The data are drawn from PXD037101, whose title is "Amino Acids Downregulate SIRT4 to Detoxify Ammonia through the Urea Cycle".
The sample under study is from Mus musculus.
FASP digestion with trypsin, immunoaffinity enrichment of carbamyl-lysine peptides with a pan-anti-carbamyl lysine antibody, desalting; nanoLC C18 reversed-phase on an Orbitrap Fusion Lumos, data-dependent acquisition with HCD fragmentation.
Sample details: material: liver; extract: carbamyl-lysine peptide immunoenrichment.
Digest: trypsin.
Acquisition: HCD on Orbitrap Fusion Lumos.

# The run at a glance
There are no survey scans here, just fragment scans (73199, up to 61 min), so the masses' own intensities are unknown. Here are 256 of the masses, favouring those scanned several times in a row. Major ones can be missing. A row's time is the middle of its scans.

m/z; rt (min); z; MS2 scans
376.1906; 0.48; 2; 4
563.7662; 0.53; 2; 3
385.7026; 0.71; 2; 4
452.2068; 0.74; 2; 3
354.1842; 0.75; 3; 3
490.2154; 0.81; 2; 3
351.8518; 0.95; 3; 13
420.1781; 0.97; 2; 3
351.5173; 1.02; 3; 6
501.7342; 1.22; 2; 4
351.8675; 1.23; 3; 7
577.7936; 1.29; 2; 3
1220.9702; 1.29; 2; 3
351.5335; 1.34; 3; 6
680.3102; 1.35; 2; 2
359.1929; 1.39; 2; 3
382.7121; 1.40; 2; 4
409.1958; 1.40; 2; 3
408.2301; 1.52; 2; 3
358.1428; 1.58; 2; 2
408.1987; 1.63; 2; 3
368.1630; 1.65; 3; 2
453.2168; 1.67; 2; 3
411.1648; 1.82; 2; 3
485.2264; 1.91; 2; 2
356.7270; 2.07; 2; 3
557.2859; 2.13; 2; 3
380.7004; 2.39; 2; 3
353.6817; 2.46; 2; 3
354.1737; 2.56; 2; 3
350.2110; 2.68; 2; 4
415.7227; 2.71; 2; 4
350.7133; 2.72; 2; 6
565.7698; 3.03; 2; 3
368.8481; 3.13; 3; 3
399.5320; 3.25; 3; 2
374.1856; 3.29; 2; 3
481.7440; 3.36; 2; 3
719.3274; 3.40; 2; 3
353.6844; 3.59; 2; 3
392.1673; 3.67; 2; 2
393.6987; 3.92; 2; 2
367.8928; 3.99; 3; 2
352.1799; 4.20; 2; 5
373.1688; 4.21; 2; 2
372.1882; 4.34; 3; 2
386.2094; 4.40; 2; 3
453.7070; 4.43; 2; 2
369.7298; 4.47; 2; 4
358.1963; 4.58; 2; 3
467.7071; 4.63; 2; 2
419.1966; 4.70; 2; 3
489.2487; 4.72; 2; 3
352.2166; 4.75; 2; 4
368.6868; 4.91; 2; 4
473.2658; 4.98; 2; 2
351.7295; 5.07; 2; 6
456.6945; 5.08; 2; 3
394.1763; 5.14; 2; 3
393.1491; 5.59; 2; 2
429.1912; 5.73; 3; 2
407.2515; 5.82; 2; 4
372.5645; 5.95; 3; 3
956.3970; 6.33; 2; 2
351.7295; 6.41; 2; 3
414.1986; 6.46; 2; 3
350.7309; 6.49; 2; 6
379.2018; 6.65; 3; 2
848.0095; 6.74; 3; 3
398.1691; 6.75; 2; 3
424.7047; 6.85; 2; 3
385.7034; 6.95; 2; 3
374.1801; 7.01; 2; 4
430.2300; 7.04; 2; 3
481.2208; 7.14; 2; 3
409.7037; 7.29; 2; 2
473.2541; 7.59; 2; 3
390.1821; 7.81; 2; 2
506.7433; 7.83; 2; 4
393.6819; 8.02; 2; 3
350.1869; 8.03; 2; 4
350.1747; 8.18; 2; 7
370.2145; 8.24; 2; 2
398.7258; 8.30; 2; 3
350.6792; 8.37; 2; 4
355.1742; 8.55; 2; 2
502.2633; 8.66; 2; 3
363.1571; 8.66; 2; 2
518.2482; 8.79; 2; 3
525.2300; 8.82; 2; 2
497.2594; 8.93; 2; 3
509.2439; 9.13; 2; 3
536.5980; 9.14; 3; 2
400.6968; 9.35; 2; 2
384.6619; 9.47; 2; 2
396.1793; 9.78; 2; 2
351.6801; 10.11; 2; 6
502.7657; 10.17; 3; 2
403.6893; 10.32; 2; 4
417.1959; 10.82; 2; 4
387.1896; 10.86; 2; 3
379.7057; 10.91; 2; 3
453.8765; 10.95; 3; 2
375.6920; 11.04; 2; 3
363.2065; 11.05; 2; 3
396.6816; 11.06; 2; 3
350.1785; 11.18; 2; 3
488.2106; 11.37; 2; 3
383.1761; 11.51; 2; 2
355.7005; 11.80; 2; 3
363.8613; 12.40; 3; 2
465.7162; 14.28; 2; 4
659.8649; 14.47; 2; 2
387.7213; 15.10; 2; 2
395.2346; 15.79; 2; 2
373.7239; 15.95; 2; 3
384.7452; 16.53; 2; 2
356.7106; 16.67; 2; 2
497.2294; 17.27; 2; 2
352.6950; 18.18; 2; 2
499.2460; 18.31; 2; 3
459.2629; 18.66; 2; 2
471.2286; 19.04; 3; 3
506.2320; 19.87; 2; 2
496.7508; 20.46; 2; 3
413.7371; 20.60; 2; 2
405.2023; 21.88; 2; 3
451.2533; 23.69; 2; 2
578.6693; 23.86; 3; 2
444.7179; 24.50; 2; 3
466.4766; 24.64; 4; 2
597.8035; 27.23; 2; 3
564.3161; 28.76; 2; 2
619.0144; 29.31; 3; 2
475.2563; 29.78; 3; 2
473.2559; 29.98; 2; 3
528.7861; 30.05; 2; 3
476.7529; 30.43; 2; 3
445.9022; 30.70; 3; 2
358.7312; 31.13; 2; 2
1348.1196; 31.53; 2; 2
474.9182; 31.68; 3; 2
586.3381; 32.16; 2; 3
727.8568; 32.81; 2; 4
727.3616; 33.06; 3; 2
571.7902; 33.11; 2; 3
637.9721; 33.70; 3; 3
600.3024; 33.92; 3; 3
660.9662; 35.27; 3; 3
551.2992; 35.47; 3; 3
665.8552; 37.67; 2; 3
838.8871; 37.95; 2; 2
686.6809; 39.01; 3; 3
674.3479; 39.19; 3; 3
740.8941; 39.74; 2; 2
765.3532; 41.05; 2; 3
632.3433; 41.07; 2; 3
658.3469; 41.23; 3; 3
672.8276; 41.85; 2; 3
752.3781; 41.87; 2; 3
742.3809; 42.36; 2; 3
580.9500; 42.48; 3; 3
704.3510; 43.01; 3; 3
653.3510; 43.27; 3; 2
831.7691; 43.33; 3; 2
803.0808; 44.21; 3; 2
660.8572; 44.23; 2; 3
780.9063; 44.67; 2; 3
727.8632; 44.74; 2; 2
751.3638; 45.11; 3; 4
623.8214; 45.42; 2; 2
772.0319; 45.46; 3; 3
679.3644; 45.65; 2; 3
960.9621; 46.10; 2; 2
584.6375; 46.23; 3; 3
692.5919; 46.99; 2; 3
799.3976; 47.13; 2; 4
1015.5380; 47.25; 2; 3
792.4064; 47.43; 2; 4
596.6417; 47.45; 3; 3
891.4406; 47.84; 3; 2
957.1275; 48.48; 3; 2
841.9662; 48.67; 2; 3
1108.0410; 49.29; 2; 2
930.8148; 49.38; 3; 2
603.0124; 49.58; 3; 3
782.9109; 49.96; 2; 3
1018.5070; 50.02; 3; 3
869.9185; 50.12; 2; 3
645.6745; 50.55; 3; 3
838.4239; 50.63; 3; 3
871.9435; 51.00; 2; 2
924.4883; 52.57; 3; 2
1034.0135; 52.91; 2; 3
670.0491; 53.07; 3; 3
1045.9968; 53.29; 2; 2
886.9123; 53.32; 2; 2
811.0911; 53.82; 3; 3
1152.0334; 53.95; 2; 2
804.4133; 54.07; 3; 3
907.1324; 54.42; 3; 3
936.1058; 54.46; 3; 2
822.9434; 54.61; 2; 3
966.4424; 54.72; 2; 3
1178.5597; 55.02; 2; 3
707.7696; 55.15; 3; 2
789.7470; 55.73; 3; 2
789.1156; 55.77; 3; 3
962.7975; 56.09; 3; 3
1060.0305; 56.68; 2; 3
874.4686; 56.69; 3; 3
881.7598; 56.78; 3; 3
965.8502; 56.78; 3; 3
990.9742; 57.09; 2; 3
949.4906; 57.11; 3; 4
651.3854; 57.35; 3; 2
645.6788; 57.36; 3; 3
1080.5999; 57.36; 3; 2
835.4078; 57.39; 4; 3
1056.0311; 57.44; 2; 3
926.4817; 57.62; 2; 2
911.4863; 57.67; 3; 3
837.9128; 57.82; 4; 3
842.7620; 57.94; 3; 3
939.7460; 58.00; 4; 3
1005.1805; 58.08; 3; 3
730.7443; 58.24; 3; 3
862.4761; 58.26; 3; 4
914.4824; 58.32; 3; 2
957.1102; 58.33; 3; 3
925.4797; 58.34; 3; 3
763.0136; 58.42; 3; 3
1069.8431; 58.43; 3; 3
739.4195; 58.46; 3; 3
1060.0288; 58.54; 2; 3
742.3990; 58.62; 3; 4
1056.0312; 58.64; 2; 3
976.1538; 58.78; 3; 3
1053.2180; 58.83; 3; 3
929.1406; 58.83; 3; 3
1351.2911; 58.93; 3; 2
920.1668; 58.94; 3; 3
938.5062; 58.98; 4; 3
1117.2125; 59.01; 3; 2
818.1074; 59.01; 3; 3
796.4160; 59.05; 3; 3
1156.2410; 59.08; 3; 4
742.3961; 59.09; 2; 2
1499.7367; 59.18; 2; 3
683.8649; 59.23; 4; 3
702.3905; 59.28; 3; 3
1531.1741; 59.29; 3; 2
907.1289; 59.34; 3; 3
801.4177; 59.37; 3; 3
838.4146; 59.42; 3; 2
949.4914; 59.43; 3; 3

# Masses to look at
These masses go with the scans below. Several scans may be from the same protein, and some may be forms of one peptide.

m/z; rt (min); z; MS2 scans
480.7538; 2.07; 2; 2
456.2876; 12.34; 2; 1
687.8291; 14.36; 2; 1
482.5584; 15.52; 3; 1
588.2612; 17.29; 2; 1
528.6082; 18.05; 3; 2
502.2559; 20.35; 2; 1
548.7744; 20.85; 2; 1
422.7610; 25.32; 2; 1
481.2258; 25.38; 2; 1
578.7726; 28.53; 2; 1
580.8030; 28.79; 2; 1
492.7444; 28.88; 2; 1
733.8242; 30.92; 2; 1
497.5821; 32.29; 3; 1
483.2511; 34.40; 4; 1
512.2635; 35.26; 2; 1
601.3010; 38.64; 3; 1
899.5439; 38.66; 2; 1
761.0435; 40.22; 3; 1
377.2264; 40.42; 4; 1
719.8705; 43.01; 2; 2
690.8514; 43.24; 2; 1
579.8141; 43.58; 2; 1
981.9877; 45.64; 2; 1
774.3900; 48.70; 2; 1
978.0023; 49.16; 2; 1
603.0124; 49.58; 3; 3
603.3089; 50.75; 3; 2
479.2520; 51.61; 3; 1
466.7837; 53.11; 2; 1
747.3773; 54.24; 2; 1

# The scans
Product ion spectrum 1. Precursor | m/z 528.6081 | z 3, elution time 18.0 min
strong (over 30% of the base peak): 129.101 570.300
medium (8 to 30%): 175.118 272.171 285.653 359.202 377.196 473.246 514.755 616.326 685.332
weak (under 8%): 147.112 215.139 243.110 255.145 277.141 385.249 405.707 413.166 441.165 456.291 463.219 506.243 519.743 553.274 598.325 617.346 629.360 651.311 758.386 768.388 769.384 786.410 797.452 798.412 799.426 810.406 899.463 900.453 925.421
Fragment annotation: 175.118: y1+, 215.139: TL internal, 243.110: QN internal, 255.145: y2-NH3+, 272.171: y2+, 277.141: y5-NH3++, 285.653: y5++, 359.202: y3+, 473.246: y4+, 553.274: y5-NH3+, 570.300: y5+, 598.325: b5+, 685.332: y6+, 768.388: b7-H2O+, 769.384: b7-NH3+, 786.410: b7+, 798.412: y7+, 899.463: y8+
Hits:
- VKQNQSTLDPNSPR (prob. 99%)

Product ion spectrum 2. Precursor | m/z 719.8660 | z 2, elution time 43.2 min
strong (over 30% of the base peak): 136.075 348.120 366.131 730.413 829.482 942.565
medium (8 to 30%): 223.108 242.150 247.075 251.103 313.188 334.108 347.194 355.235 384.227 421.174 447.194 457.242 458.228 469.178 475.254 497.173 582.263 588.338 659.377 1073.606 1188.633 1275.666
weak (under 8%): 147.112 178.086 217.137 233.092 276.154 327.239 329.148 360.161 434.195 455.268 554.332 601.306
Fragment annotation: 136.075: imm. Y, 147.112: y1+, 223.108: a2+, 233.092: b2-H2O+, 242.150: IQ internal, 247.075: DM internal, 251.103: b2+, 276.154: y2+, 313.188: AIQ internal, 329.148: QAE internal, 334.108: SDM internal, 347.194: y3+, 348.120: b3-H2O+, 355.235: IVAA internal, 360.161: DMI internal, 366.131: b3+, 384.227: AAIQ internal, 447.194: SDMI internal, 457.242: y4-H2O+, 458.228: y4-NH3+, 469.178: a4+, 475.254: y4+, 497.173: b4+, 588.338: y5+, 659.377: y6+, 730.413: y7+, 829.482: y8+, 942.565: y9+, 1073.606: y10+, 1188.633: y11+, 1275.666: y12+
Hits:
- YSDMIVAAIQAEK (prob. 99%)

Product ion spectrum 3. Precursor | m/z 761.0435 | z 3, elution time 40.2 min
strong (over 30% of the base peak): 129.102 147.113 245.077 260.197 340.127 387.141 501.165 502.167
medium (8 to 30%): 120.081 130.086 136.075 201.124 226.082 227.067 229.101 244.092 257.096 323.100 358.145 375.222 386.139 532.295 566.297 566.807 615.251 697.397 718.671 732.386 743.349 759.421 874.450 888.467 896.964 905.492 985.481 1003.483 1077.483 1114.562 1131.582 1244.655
Fragment annotation: 120.081: imm. F, 129.102: y1-H2O+, 130.086: y1-NH3+, 147.113: y1+, 226.082: b2-H2O+, 227.067: b2-NH3+, 244.092: b2+, 260.197: y2+, 340.127: b3-H2O+, 532.295: y5+, 566.297: y10++, 759.421: y7+, 874.450: y8+, 888.467: y16-NH3++, 896.964: y16++, 985.481: y9-H2O+, 1003.483: y9+, 1114.562: y10-NH3+, 1131.582: y10+, 1244.655: y11+
Hits:
- ENNMSNFSLIKEDQVTNGLK (prob. 90%)

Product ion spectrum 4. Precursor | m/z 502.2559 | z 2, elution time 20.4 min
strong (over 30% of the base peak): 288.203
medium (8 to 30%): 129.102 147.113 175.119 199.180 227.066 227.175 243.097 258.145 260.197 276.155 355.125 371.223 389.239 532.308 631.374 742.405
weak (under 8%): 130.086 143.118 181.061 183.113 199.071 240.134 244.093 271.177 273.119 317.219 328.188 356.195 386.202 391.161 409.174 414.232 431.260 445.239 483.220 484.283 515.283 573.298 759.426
Compared with scan 3, the neutral mass is about 1277.61 Da lighter. Recurring here: scan 3's y1+, y2+, y5+ and y7+.
Fragment annotation: 129.102: y1-H2O+, 130.086: y1-NH3+, 147.113: y1+, 227.066: b2-H2O+, 258.145: y5-NH3++, 260.197: y2+, 273.119: TNG internal, 317.219: y3+, 355.125: b3-H2O+, 386.202: TNGL internal, 414.232: y4-NH3+, 431.260: y4+, 515.283: y5-NH3+, 532.308: y5+, 631.374: y6+, 742.405: y7-NH3+, 759.426: y7+
Hits:
- EDQVTNGLK (prob. 99%)

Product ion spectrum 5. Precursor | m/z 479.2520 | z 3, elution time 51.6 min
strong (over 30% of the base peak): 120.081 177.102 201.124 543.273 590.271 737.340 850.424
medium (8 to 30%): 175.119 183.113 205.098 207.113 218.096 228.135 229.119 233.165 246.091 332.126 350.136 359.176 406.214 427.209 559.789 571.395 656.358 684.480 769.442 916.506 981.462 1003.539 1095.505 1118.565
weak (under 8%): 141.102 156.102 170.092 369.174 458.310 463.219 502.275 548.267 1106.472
Fragment annotation: 120.081: imm. F, 177.102: a2+, 205.098: b2+, 332.126: DSF-H2O internal, 350.136: DSF internal, 406.214: y3+, 463.219: FIDS internal, 502.275: y8++, 543.273: y4+, 559.789: y9++, 656.358: y5+, 769.442: y6+, 916.506: y7+, 1003.539: y8+, 1118.565: y9+
Hits:
- GFIDSFLIHMQK (prob. 99%)
Another precursor seems to contribute: DIINMLFYHDR [z=3] - 175.119: y1+, 229.119: b2+, 427.209: y3+, 590.271: y4+, 737.340: y5+, 850.424: y6+, 981.462: y7+, 1095.505: y8+

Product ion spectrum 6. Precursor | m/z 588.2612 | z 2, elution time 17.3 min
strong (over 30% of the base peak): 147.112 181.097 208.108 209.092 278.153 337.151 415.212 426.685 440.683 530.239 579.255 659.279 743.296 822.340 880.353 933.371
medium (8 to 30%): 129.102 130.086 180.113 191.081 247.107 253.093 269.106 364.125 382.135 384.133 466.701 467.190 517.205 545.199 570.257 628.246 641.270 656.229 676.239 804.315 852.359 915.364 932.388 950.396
Fragment annotation: 129.102: y1-H2O+, 130.086: y1-NH3+, 147.112: y1+, 208.108: b2-H2O+, 209.092: b2-NH3+, 253.093: DH internal, 269.106: HM internal, 278.153: y2+, 337.151: b3-NH3+, 364.125: EDH-H2O internal, 382.135: EDH internal, 384.133: DHM internal, 415.212: y3+, 440.683: b7-H2O++, 466.701: y7-H2O++, 467.190: y7-NH3++, 530.239: y4+, 545.199: YEDH internal, 579.255: p-H2O++, 641.270: y5-H2O+, 659.279: y5+, 743.296: b6-H2O+, 822.340: y6+, 880.353: b7-H2O+, 932.388: y7-H2O+, 933.371: y7-NH3+, 950.396: y7+
Hits:
- QPQYEDHMK (prob. 99%)

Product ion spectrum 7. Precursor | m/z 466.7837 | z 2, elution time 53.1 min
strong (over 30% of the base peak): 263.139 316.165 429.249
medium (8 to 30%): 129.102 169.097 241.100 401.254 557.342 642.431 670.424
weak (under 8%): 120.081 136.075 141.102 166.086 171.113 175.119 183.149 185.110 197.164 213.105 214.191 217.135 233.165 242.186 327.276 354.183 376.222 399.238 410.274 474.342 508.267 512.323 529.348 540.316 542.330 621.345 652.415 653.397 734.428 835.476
Fragment annotation: 120.081: imm. F, 166.086: y1+, 214.191: a2+, 242.186: b2+, 263.139: y2+, 316.165: PAF internal, 376.222: y3+, 410.274: b4+, 429.249: IPAF internal, 529.348: a5+, 540.316: b5-NH3+, 557.342: b5+, 642.431: a6+, 652.415: b6-H2O+, 653.397: b6-NH3+, 670.424: b6+
Hits:
- KIPAFLPF (prob. 99%)

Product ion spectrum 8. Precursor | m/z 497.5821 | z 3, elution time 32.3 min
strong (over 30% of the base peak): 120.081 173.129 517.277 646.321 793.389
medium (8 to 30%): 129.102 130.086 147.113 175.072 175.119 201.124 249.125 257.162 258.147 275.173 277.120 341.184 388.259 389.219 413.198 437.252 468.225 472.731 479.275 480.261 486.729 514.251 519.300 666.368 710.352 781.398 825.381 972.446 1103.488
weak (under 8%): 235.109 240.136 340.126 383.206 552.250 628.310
Fragment annotation: 120.081: imm. F, 129.102: y1-H2O+, 130.086: y1-NH3+, 147.113: y1+, 175.072: a2+, 257.162: y2-H2O+, 258.147: y2-NH3+, 275.173: y2+, 340.126: b3+, 388.259: y3+, 413.198: b7++, 468.225: b4+, 486.729: b8++, 519.300: y4+, 552.250: b9++, 666.368: y5+, 710.352: b6+, 781.398: y6+, 825.381: b7+, 972.446: b8+, 1103.488: b9+
Hits:
- DSHKLEDFMIQK (prob. 99%)

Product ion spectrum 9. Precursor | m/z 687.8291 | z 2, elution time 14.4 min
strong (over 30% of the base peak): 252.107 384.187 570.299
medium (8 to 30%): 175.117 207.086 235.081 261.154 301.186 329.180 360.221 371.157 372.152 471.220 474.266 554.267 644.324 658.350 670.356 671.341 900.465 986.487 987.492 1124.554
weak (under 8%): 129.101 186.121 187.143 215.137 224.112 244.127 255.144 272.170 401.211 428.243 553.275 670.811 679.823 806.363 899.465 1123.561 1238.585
Fragment annotation: 175.117: y1+, 187.143: TL-CO internal, 215.137: TL internal, 224.112: a2+, 235.081: b2-NH3+, 252.107: b2+, 255.144: y2-NH3+, 272.170: y2+, 371.157: b3-H2O+, 553.275: y5-NH3+, 570.299: y5+, 899.465: y8+, 986.487: y9+, 1123.561: y10+
Hits:
- HNHSTLDPNSPR (prob. 99%)

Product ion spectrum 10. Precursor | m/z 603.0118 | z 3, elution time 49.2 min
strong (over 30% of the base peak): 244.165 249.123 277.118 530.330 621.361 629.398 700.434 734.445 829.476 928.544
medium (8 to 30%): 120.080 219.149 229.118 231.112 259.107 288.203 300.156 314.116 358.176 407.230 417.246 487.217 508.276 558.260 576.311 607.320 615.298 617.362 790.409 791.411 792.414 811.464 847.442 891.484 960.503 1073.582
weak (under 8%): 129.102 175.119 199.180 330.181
Fragment annotation: 120.080: imm. F, 129.102: y1-H2O+, 219.149: a2+, 244.165: y2+, 407.230: y3+, 508.276: y4+, 621.361: y5+, 734.445: y6+, 960.503: b8+, 1073.582: b9+
Hits:
- FVVKEEDLLILTYPK (prob. 90%)
Another precursor seems to contribute: EFVEAVLELR [z=2] - 175.119: y1+, 277.118: b2+, 288.203: y2+, 417.246: y3+, 530.330: y4+, 629.398: y5+, 700.434: y6+, 829.476: y7+, 928.544: y8+

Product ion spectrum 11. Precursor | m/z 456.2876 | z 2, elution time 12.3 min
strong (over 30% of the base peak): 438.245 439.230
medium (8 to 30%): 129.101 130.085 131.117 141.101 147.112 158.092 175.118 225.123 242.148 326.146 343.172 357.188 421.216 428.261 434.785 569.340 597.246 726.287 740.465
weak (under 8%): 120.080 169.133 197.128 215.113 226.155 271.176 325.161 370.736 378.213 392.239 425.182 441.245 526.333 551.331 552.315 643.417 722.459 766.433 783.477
Fragment annotation: 129.101: y1-H2O+, 130.085: y1-NH3+, 147.112: y1+, 370.736: y7++, 551.331: b5-H2O+, 552.315: b5-NH3+, 569.340: b5+, 643.417: y6+, 722.459: y7-H2O+, 740.465: y7+
Hits:
- K[Carbamyl]PKATPVK (prob. 85%)

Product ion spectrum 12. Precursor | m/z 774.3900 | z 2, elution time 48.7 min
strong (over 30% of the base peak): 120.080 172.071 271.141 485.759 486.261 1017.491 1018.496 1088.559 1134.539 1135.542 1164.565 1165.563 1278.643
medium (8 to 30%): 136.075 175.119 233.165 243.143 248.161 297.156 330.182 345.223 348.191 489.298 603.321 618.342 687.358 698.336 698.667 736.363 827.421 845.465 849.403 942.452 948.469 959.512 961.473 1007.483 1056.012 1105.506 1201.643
Fragment annotation: 120.080: imm. F, 172.071: b2+, 175.119: y1+, 243.143: a3+, 271.141: b3+, 687.358: y5+, 942.452: y7-H2O+, 1017.491: y8+, 1164.565: y9+
Hits:
- GNVLFGSWFEHVR (prob. 99%)

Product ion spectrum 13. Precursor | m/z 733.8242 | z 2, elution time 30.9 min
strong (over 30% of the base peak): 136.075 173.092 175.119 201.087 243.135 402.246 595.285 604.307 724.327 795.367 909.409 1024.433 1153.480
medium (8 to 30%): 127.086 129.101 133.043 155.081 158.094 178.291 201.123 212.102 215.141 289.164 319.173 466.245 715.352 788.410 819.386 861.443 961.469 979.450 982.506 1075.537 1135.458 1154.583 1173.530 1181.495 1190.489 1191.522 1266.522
Fragment annotation: 158.094: y1-NH3+, 173.092: a2+, 175.119: y1+, 201.087: b2+, 215.141: LE-CO internal, 243.135: LE internal, 319.173: y3+, 466.245: y4+, 595.285: y5+, 724.327: y6+, 795.367: y7+, 909.409: y8+, 1024.433: y9+, 1135.458: y10-H2O+, 1153.480: y10+
Hits:
- EALEDNAEEFSGR (prob. 99%)

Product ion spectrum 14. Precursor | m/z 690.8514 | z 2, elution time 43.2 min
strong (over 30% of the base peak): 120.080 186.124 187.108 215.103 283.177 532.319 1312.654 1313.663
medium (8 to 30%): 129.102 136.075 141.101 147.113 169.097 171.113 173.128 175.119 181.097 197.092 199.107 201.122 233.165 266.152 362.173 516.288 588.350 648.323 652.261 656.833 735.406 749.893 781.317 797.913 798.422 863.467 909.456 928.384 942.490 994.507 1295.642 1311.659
Fragment annotation: 120.080: imm. F, 175.119: y1+, 201.122: a2+, 588.350: y5+, 735.406: y6+, 863.467: y7+, 994.507: y8+
Hits:
- LDSAMQFLTAQR (prob. 90%)

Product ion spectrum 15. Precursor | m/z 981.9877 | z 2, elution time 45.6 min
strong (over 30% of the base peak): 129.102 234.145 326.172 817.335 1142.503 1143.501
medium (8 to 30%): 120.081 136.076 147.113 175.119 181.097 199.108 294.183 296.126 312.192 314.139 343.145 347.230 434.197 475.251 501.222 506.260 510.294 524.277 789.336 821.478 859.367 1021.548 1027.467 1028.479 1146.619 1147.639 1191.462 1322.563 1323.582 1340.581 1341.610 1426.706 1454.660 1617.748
Fragment annotation: 129.102: y1-H2O+, 136.076: imm. Y, 147.113: y1+, 181.097: PT-H2O internal, 199.108: PT internal, 234.145: y2+, 294.183: PTI-H2O internal, 312.192: PTI internal, 326.172: PID internal, 347.230: y3+, 510.294: y4+, 789.336: a8+, 817.335: b8+, 821.478: y7+, 1027.467: b10+, 1028.479: b10+ isotope, 1142.503: b11+, 1143.501: b11+ isotope, 1323.582: b13-NH3+, 1340.581: b13+
Hits:
- M[Oxidation]LQGT[Dehydrated]C[Carbamidomethyl]GAPIDPTIYLSK (prob. 30%)

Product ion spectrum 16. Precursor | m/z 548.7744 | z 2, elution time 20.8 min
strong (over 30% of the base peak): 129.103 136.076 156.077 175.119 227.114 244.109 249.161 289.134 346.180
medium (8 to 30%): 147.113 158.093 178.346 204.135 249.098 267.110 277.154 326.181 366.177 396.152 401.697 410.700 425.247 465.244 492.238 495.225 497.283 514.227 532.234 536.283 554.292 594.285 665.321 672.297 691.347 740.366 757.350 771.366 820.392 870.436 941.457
Fragment annotation: none
Hits: unknown

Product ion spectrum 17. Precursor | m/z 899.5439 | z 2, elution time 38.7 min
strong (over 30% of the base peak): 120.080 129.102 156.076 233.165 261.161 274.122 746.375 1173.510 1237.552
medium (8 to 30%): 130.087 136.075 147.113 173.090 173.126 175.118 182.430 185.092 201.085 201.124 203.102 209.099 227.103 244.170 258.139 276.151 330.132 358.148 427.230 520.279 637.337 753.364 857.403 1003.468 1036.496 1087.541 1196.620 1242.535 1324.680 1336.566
Fragment annotation: none
Hits: no reliable match

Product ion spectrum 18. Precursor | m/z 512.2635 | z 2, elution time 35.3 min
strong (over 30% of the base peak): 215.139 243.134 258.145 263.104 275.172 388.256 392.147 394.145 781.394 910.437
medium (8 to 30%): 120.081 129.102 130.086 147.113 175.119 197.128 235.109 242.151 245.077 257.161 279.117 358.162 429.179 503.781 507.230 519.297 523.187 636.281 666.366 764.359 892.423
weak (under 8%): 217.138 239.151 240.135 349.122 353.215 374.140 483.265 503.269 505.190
Relative to scan 8, the neutral mass is about 467.21 Da lighter. Recurring here: that scan's y1+, y2+, y3+, y4+, y5+ and y6+. Moved by the same mass: that scan's b6+ to 243.134 (b2+ here), b7+ to 358.162 (b3+ here).
Fragment annotation: 120.081: imm. F, 129.102: y1-H2O+, 130.086: y1-NH3+, 147.113: y1+, 215.139: a2+, 235.109: DF-CO internal, 242.151: IQ internal, 243.134: b2+, 245.077: ED internal, 257.161: y2-H2O+, 258.145: y2-NH3+, 263.104: DF internal, 275.172: y2+, 279.117: FM internal, 358.162: b3+, 388.256: y3+, 392.147: EDF internal, 394.145: DFM internal, 507.230: DFMI internal, 519.297: y4+, 523.187: EDFM internal, 666.366: y5+, 781.394: y6+, 892.423: y7-H2O+, 910.437: y7+
Hits:
- LEDFMIQK (prob. 99%)

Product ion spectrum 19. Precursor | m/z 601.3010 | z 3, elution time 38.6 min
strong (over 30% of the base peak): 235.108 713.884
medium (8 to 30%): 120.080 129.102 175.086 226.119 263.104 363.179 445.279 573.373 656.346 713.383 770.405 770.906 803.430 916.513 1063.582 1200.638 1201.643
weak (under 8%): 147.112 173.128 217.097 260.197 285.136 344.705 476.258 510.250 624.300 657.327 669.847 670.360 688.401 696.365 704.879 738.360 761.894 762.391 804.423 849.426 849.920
Fragment annotation: 120.080: imm. F, 129.102: y1-H2O+, 147.112: y1+, 226.119: PQ internal, 235.108: a2+, 260.197: y2+, 263.104: b2+, 285.136: HF internal, 344.705: y6++, 363.179: PQH internal, 445.279: y4+, 510.250: PQHF internal, 573.373: y5+, 656.346: y11-NH3++, 688.401: y6+, 713.383: y12++, 713.884: y12++ isotope, 738.360: PQHFLD internal, 761.894: y13-NH3++, 762.391: y13-NH3++ isotope, 770.405: y13++, 770.906: y13++ isotope, 803.430: y7+, 916.513: y8+, 1063.582: y9+, 1200.638: y10+, 1201.643: y10+ isotope
Hits:
- DFNPQHFLDDKGQLK (prob. 99%)

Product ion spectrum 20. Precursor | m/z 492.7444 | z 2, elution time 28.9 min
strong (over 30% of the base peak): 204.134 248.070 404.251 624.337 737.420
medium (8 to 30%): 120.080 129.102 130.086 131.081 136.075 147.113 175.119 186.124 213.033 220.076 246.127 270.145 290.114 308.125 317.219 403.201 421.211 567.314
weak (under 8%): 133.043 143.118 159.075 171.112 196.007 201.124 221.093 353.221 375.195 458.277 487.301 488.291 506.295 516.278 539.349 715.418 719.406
Fragment annotation: 129.102: y1-H2O+, 130.086: y1-NH3+, 133.043: imm. C(cam), 136.075: imm. Y, 143.118: LG-CO internal, 147.113: y1+, 171.112: LG internal, 186.124: y2-H2O+, 201.124: SL internal, 204.134: y2+, 220.076: a2+, 221.093: GY internal, 248.070: b2+, 290.114: GYS-H2O internal, 308.125: GYS internal, 317.219: y3+, 404.251: y4+, 421.211: LGYS internal, 567.314: y5+, 624.337: y6+, 719.406: y7-H2O+, 737.420: y7+
Hits:
- SC[Carbamidomethyl]LGYSLGK (prob. 99%)

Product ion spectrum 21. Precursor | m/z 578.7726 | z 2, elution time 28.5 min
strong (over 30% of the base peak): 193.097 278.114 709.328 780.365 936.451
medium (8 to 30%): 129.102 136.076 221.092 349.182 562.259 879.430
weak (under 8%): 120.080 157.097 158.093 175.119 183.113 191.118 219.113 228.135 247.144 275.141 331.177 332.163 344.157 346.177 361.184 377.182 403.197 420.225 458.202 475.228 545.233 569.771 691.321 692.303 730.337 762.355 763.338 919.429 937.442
Fragment annotation: 120.080: imm. F, 129.102: GV-CO internal, 136.076: imm. Y, 157.097: GV internal, 158.093: y1-NH3+, 175.119: y1+, 191.118: AF-CO internal, 193.097: a2+, 219.113: AF internal, 221.092: b2+, 228.135: GVA internal, 278.114: b3+, 344.157: y3-NH3+, 361.184: y3+, 377.182: b4+, 458.202: y4-NH3+, 475.228: y4+, 545.233: y5-NH3+, 562.259: y5+, 569.771: p-H2O++, 691.321: y6-H2O+, 692.303: y6-NH3+, 709.328: y6+, 762.355: y7-H2O+, 763.338: y7-NH3+, 780.365: y7+, 879.430: y8+, 919.429: y9-NH3+, 936.451: y9+
Hits:
- GYGVAFSNGER (prob. 99%)

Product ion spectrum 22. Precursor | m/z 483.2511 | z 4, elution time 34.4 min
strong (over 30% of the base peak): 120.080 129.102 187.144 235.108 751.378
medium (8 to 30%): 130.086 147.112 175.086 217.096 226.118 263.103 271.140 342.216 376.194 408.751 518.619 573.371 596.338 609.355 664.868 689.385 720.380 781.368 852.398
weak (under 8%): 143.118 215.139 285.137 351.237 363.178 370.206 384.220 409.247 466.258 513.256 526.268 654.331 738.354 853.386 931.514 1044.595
Relative to scan 19, this peptide measures about 128.09 Da heavier. Recurring here: scan 19's b2+ and y1+. Shifted by that mass, divided by the ion's charge: that scan's y4+ to 573.371 (y5+ here), y6++ to 408.751 (y7++ here), y7+ to 931.514 (y8+ here), y8+ to 1044.595 (y9+ here).
Fragment annotation: 120.080: imm. F, 129.102: y1-H2O+, 130.086: y1-NH3+, 147.112: y1+, 226.118: PQ internal, 235.108: a2+, 263.103: b2+, 351.237: y6++, 363.178: PQH internal, 408.751: y7++, 466.258: y8++, 518.619: y13+++, 573.371: y5+, 596.338: y10++, 664.868: y11++, 720.380: y12-NH3++, 738.354: PQHFLD internal, 931.514: y8+, 1044.595: y9+
Hits:
- DFNPQHFLDDKGQLKK (prob. 99%)

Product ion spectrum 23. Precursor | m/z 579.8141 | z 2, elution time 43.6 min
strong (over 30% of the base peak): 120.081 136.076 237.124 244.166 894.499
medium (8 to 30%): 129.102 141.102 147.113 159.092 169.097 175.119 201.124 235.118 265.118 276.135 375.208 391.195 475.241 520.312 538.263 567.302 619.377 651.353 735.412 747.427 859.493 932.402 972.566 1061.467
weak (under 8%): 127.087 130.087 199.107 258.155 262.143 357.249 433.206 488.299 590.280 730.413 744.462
Fragment annotation: 120.081: imm. F, 129.102: y1-H2O+, 130.087: y1-NH3+, 136.076: imm. Y, 147.113: y1+, 237.124: a2+, 244.166: y2+, 265.118: b2+, 276.135: FQ internal, 357.249: y3+, 391.195: QVY internal, 520.312: y4+, 538.263: YFQV internal, 619.377: y5+, 730.413: y6-NH3+, 894.499: y7+
Hits:
- TYFQVYLPK (prob. 99%)

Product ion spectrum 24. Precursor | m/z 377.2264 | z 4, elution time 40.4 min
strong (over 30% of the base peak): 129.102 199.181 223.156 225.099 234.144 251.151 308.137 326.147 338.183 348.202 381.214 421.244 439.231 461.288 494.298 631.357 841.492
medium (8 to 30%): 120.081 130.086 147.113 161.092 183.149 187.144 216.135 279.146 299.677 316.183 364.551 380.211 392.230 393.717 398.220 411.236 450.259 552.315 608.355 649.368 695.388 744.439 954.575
Fragment annotation: 120.081: imm. F, 129.102: y1-H2O+, 130.086: y1-NH3+, 147.113: y1+, 199.181: a2+, 216.135: y2-H2O+, 223.156: HL-CO internal, 225.099: SH internal, 234.144: y2+, 251.151: HL internal, 308.137: TSH-H2O internal, 316.183: y5++, 326.147: TSH internal, 338.183: SHL internal, 348.202: HLP internal, 364.551: y9+++, 381.214: y3+, 398.220: HLF internal, 421.244: y7++, 439.231: ITSH internal, 461.288: HLPI internal, 494.298: y4+, 552.315: b5+, 608.355: PIHLF internal, 631.357: y5+, 695.388: PIHLFS internal, 744.439: y6+, 841.492: y7+, 954.575: y8+
Hits:
- LITSHLPIHLFSK (prob. 99%)

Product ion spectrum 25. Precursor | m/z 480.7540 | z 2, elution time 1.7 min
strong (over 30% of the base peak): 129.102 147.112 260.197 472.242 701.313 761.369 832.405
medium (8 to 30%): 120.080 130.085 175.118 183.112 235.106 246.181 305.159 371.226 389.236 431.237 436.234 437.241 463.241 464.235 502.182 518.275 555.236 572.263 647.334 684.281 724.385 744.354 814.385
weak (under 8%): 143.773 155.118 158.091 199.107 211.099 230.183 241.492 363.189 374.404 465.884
Fragment annotation: 129.102: y1-H2O+, 130.085: y1-NH3+, 147.112: y1+, 183.112: b2-NH3+, 260.197: y2+, 371.226: y3-H2O+, 389.236: y3+, 472.242: p-NH3++, 518.275: y4+, 555.236: b5-NH3+, 572.263: b5+, 647.334: y5+, 684.281: b6-NH3+, 701.313: b6+, 744.354: y6-NH3+, 761.369: y6+, 814.385: b7+, 832.405: y7+
Hits:
- KANEEELK (prob. 99%)

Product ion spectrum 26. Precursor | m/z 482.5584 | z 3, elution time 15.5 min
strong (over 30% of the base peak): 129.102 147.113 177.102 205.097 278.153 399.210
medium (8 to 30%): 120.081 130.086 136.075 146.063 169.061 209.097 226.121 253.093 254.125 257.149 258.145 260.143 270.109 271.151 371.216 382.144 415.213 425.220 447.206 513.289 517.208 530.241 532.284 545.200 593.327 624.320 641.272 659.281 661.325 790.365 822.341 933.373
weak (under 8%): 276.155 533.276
Relative to scan 6, this peptide measures about 270.15 Da heavier. Recurring here: that scan's y1+, y2+, y3+, y4+, y5+ and y6+.
Fragment annotation: 129.102: y1-H2O+, 130.086: y1-NH3+, 136.075: imm. Y, 147.113: y1+, 226.121: QP internal, 253.093: DH internal, 254.125: b2-NH3+, 260.143: y2-H2O+, 271.151: b2+, 278.153: y2+, 371.216: a3+, 399.210: b3+, 415.213: y3+, 530.241: y4+, 545.200: YEDH internal, 624.320: b5+, 641.272: y5-H2O+, 659.281: y5+, 822.341: y6+, 933.373: y7-NH3+
Hits:
- NRQPQYEDHMK (prob. 99%)

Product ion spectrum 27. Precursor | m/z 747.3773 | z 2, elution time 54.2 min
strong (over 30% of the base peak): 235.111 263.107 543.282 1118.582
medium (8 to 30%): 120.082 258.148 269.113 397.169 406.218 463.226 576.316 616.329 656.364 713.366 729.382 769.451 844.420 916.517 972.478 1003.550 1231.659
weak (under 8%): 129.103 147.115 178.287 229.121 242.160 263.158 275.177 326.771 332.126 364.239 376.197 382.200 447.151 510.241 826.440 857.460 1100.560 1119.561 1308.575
Fragment annotation: 120.082: imm. F, 129.103: y1-H2O+, 147.115: y1+, 229.121: ID internal, 235.111: a2+, 258.148: y2-NH3+, 263.107: b2+, 269.113: HM internal, 275.177: y2+, 364.239: LIH internal, 376.197: b3+, 397.169: HMQ internal, 406.218: y3+, 463.226: FIDS internal, 543.282: y4+, 616.329: y10++, 656.364: y5+, 769.451: y6+, 916.517: y7+, 1003.550: y8+, 1100.560: y9-H2O+, 1118.582: y9+, 1231.659: y10+
Hits:
- DFIDSFLIHMQK (prob. 99%)

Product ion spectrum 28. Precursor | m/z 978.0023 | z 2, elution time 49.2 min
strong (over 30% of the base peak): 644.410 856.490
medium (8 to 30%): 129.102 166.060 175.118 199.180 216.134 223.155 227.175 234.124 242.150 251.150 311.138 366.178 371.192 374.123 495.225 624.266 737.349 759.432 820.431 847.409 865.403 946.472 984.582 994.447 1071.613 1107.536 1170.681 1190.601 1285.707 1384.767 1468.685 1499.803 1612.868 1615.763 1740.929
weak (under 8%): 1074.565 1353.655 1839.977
Fragment annotation: none
Hits: not identified

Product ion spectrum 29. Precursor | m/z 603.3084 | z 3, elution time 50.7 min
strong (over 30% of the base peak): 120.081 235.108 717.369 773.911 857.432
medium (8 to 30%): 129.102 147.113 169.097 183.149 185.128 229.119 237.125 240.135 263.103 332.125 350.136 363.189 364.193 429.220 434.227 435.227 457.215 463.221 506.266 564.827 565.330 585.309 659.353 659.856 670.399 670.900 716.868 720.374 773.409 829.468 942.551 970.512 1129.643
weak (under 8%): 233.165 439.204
Against scan 27, this peptide measures about 314.16 Da heavier. Recurring here: scan 27's b2+ and y1+. Moved by the same mass, divided by the ion's charge: scan 27's y3+ to 720.374 (y5+ here), y4+ to 857.432 (y6+ here), y5+ to 970.512 (y7+ here), y10++ to 773.409 (y12++ here).
Fragment annotation: 120.081: imm. F, 129.102: y1-H2O+, 147.113: y1+, 229.119: ID internal, 235.108: a2+, 263.103: b2+, 332.125: DSF-H2O internal, 350.136: DSF internal, 429.220: y6++, 463.221: FIDS internal, 659.353: y10++, 659.856: y10++ isotope, 716.868: y11++, 717.369: y11++ isotope, 720.374: y5+, 773.409: y12++, 857.432: y6+, 970.512: y7+
Hits:
- DFIDSFLIHMQK[Carbamidomethyl]EK (prob. 70%)

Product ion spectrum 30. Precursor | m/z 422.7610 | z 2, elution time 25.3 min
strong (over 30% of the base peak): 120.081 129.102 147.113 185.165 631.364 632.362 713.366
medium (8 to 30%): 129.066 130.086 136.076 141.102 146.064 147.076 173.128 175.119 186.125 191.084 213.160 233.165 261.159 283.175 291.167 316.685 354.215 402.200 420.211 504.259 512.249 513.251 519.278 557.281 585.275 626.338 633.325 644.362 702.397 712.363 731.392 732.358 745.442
Fragment annotation: 129.102: y1-H2O+, 130.086: y1-NH3+, 147.113: y1+, 185.165: a2+, 213.160: b2+, 291.167: y3+, 316.685: y6++, 402.200: y4-H2O+, 420.211: y4+, 519.278: y5+, 632.362: y6+, 745.442: y7+
Hits:
- VILVEGSK (prob. 99%)

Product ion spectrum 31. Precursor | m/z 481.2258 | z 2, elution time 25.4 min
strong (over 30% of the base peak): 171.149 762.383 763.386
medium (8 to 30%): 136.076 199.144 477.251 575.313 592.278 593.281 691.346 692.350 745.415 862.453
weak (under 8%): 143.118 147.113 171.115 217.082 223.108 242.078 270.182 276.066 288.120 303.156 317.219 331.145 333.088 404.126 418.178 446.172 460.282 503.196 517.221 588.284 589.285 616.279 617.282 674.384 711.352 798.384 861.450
Fragment annotation: 136.076: imm. Y, 147.113: y1+, 223.108: a2+, 477.251: y4+, 711.352: y6+, 798.384: y7+
Hits:
- YSSFQAMK (prob. 90%)
Another precursor seems to contribute: VVAVDC[Carbamidomethyl]GIK [z=2] - 199.144: b2+, 270.182: b3+, 317.219: y3+, 592.278: y5+, 691.346: y6+, 762.383: y7+, 861.450: y8+

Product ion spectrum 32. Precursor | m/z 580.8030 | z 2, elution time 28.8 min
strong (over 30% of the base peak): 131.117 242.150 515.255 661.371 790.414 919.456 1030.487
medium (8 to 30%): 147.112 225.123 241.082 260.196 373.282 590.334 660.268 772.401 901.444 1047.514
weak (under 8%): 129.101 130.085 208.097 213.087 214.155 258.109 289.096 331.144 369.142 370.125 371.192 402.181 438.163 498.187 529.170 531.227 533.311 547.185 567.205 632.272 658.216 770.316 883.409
Fragment annotation: 129.101: y1-H2O+, 130.085: y1-NH3+, 147.112: y1+, 214.155: a2+, 225.123: b2-NH3+, 242.150: b2+, 258.109: QE internal, 260.196: y2+, 289.096: AGC[Carbamidomethyl] internal, 331.144: GC[Carbamidomethyl]L internal, 371.192: b3+, 373.282: y3+, 402.181: AGC[Carbamidomethyl]L internal, 515.255: y9-H2O++, 533.311: y4+, 590.334: y5+, 661.371: y6+, 770.316: b7-H2O+, 772.401: y7-H2O+, 790.414: y7+, 901.444: y8-H2O+, 919.456: y8+, 1030.487: y9-NH3+, 1047.514: y9+
Hits:
- IQEEAGC[Carbamidomethyl]LIK (prob. 99%)

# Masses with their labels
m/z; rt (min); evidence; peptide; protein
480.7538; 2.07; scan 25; KANEEELK; Psmd6
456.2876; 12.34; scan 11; K[Carbamyl]PKATPVK; H1-0
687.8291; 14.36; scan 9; HNHSTLDPNSPR; a variant or close relative of Cyp2a12
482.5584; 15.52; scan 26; NRQPQYEDHMK; Cyp2a12
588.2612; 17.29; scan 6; QPQYEDHMK; Cyp2a12
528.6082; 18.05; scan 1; VKQNQSTLDPNSPR; Cyp2a12
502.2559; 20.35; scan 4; EDQVTNGLK; Sult2a1
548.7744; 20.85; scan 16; unassigned; -
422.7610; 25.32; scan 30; VILVEGSK; Ppox
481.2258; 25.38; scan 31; YSSFQAMK; Sult2a1 (or a close relative)
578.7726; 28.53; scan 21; GYGVAFSNGER; Cyp2a12
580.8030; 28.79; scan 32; IQEEAGC[Carbamidomethyl]LIK; Cyp2a12
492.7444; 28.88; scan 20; SC[Carbamidomethyl]LGYSLGK; a variant or close relative of Cyp2a12
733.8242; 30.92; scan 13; EALEDNAEEFSGR; a variant or close relative of Cyp2a12
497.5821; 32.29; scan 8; DSHKLEDFMIQK; Cyp2a12
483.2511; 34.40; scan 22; DFNPQHFLDDKGQLKK; Cyp2a12
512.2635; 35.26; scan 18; LEDFMIQK; Cyp2a12
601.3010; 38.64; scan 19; DFNPQHFLDDKGQLK; Cyp2a12
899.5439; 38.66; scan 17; unassigned; -
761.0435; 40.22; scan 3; ENNMSNFSLIKEDQVTNGLK; Sult2a1
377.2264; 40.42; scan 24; LITSHLPIHLFSK; Sult2a1 (or a close relative)
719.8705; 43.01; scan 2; YSDMIVAAIQAEK; H1-0
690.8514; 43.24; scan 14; LDSAMQFLTAQR; Ppox
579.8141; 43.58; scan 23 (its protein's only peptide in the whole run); TYFQVYLPK; Zfand1 (rests on one peptide)
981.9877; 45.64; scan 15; M[Oxidation]LQGT[Dehydrated]C[Carbamidomethyl]GAPIDPTIYLSK (only a guess); Cyp2a12, if the peptide is right
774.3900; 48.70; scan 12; GNVLFGSWFEHVR; Sult2a1 (or a close relative)
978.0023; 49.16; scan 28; unassigned; -
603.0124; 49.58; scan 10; FVVKEEDLLILTYPK; Sult2a1 (or a close relative)
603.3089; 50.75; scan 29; DFIDSFLIHMQK[Carbamidomethyl]EK (uncertain); Cyp2a12, if the peptide is right
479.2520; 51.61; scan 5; GFIDSFLIHMQK; a variant or close relative of Cyp2a12
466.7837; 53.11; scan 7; KIPAFLPF; Cyp2a12
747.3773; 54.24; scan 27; DFIDSFLIHMQK; Cyp2a12

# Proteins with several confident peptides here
- Scans 1, 5, 6, 7, 8, 9, 13, 18, 19, 20, 21, 22, 26, 27 and 32: 15 peptides of Cytochrome P450 2A12 (Cyp2a12, P56593) or of its close relatives. Scans 15 and 29 may belong here too.
- Scans 2 and 11: 2 peptides of Histone H1.0 (H1-0, P10922). These scans cover residues 28-40 and 137-144 of its 194 residues.
- Scans 3, 4, 10, 12, 24 and 31: 6 peptides of Sulfotransferase 2A1 (Sult2a1, P52843). These scans cover residues 30-44, 95-107, 156-168 and 217-244 of its 285 residues. 4 of the peptides could also come from a close relative.
- Scans 14 and 30: 2 peptides of Protoporphyrinogen oxidase (Ppox, P51175). These scans cover residues 30-37 and 430-441 of its 477 residues.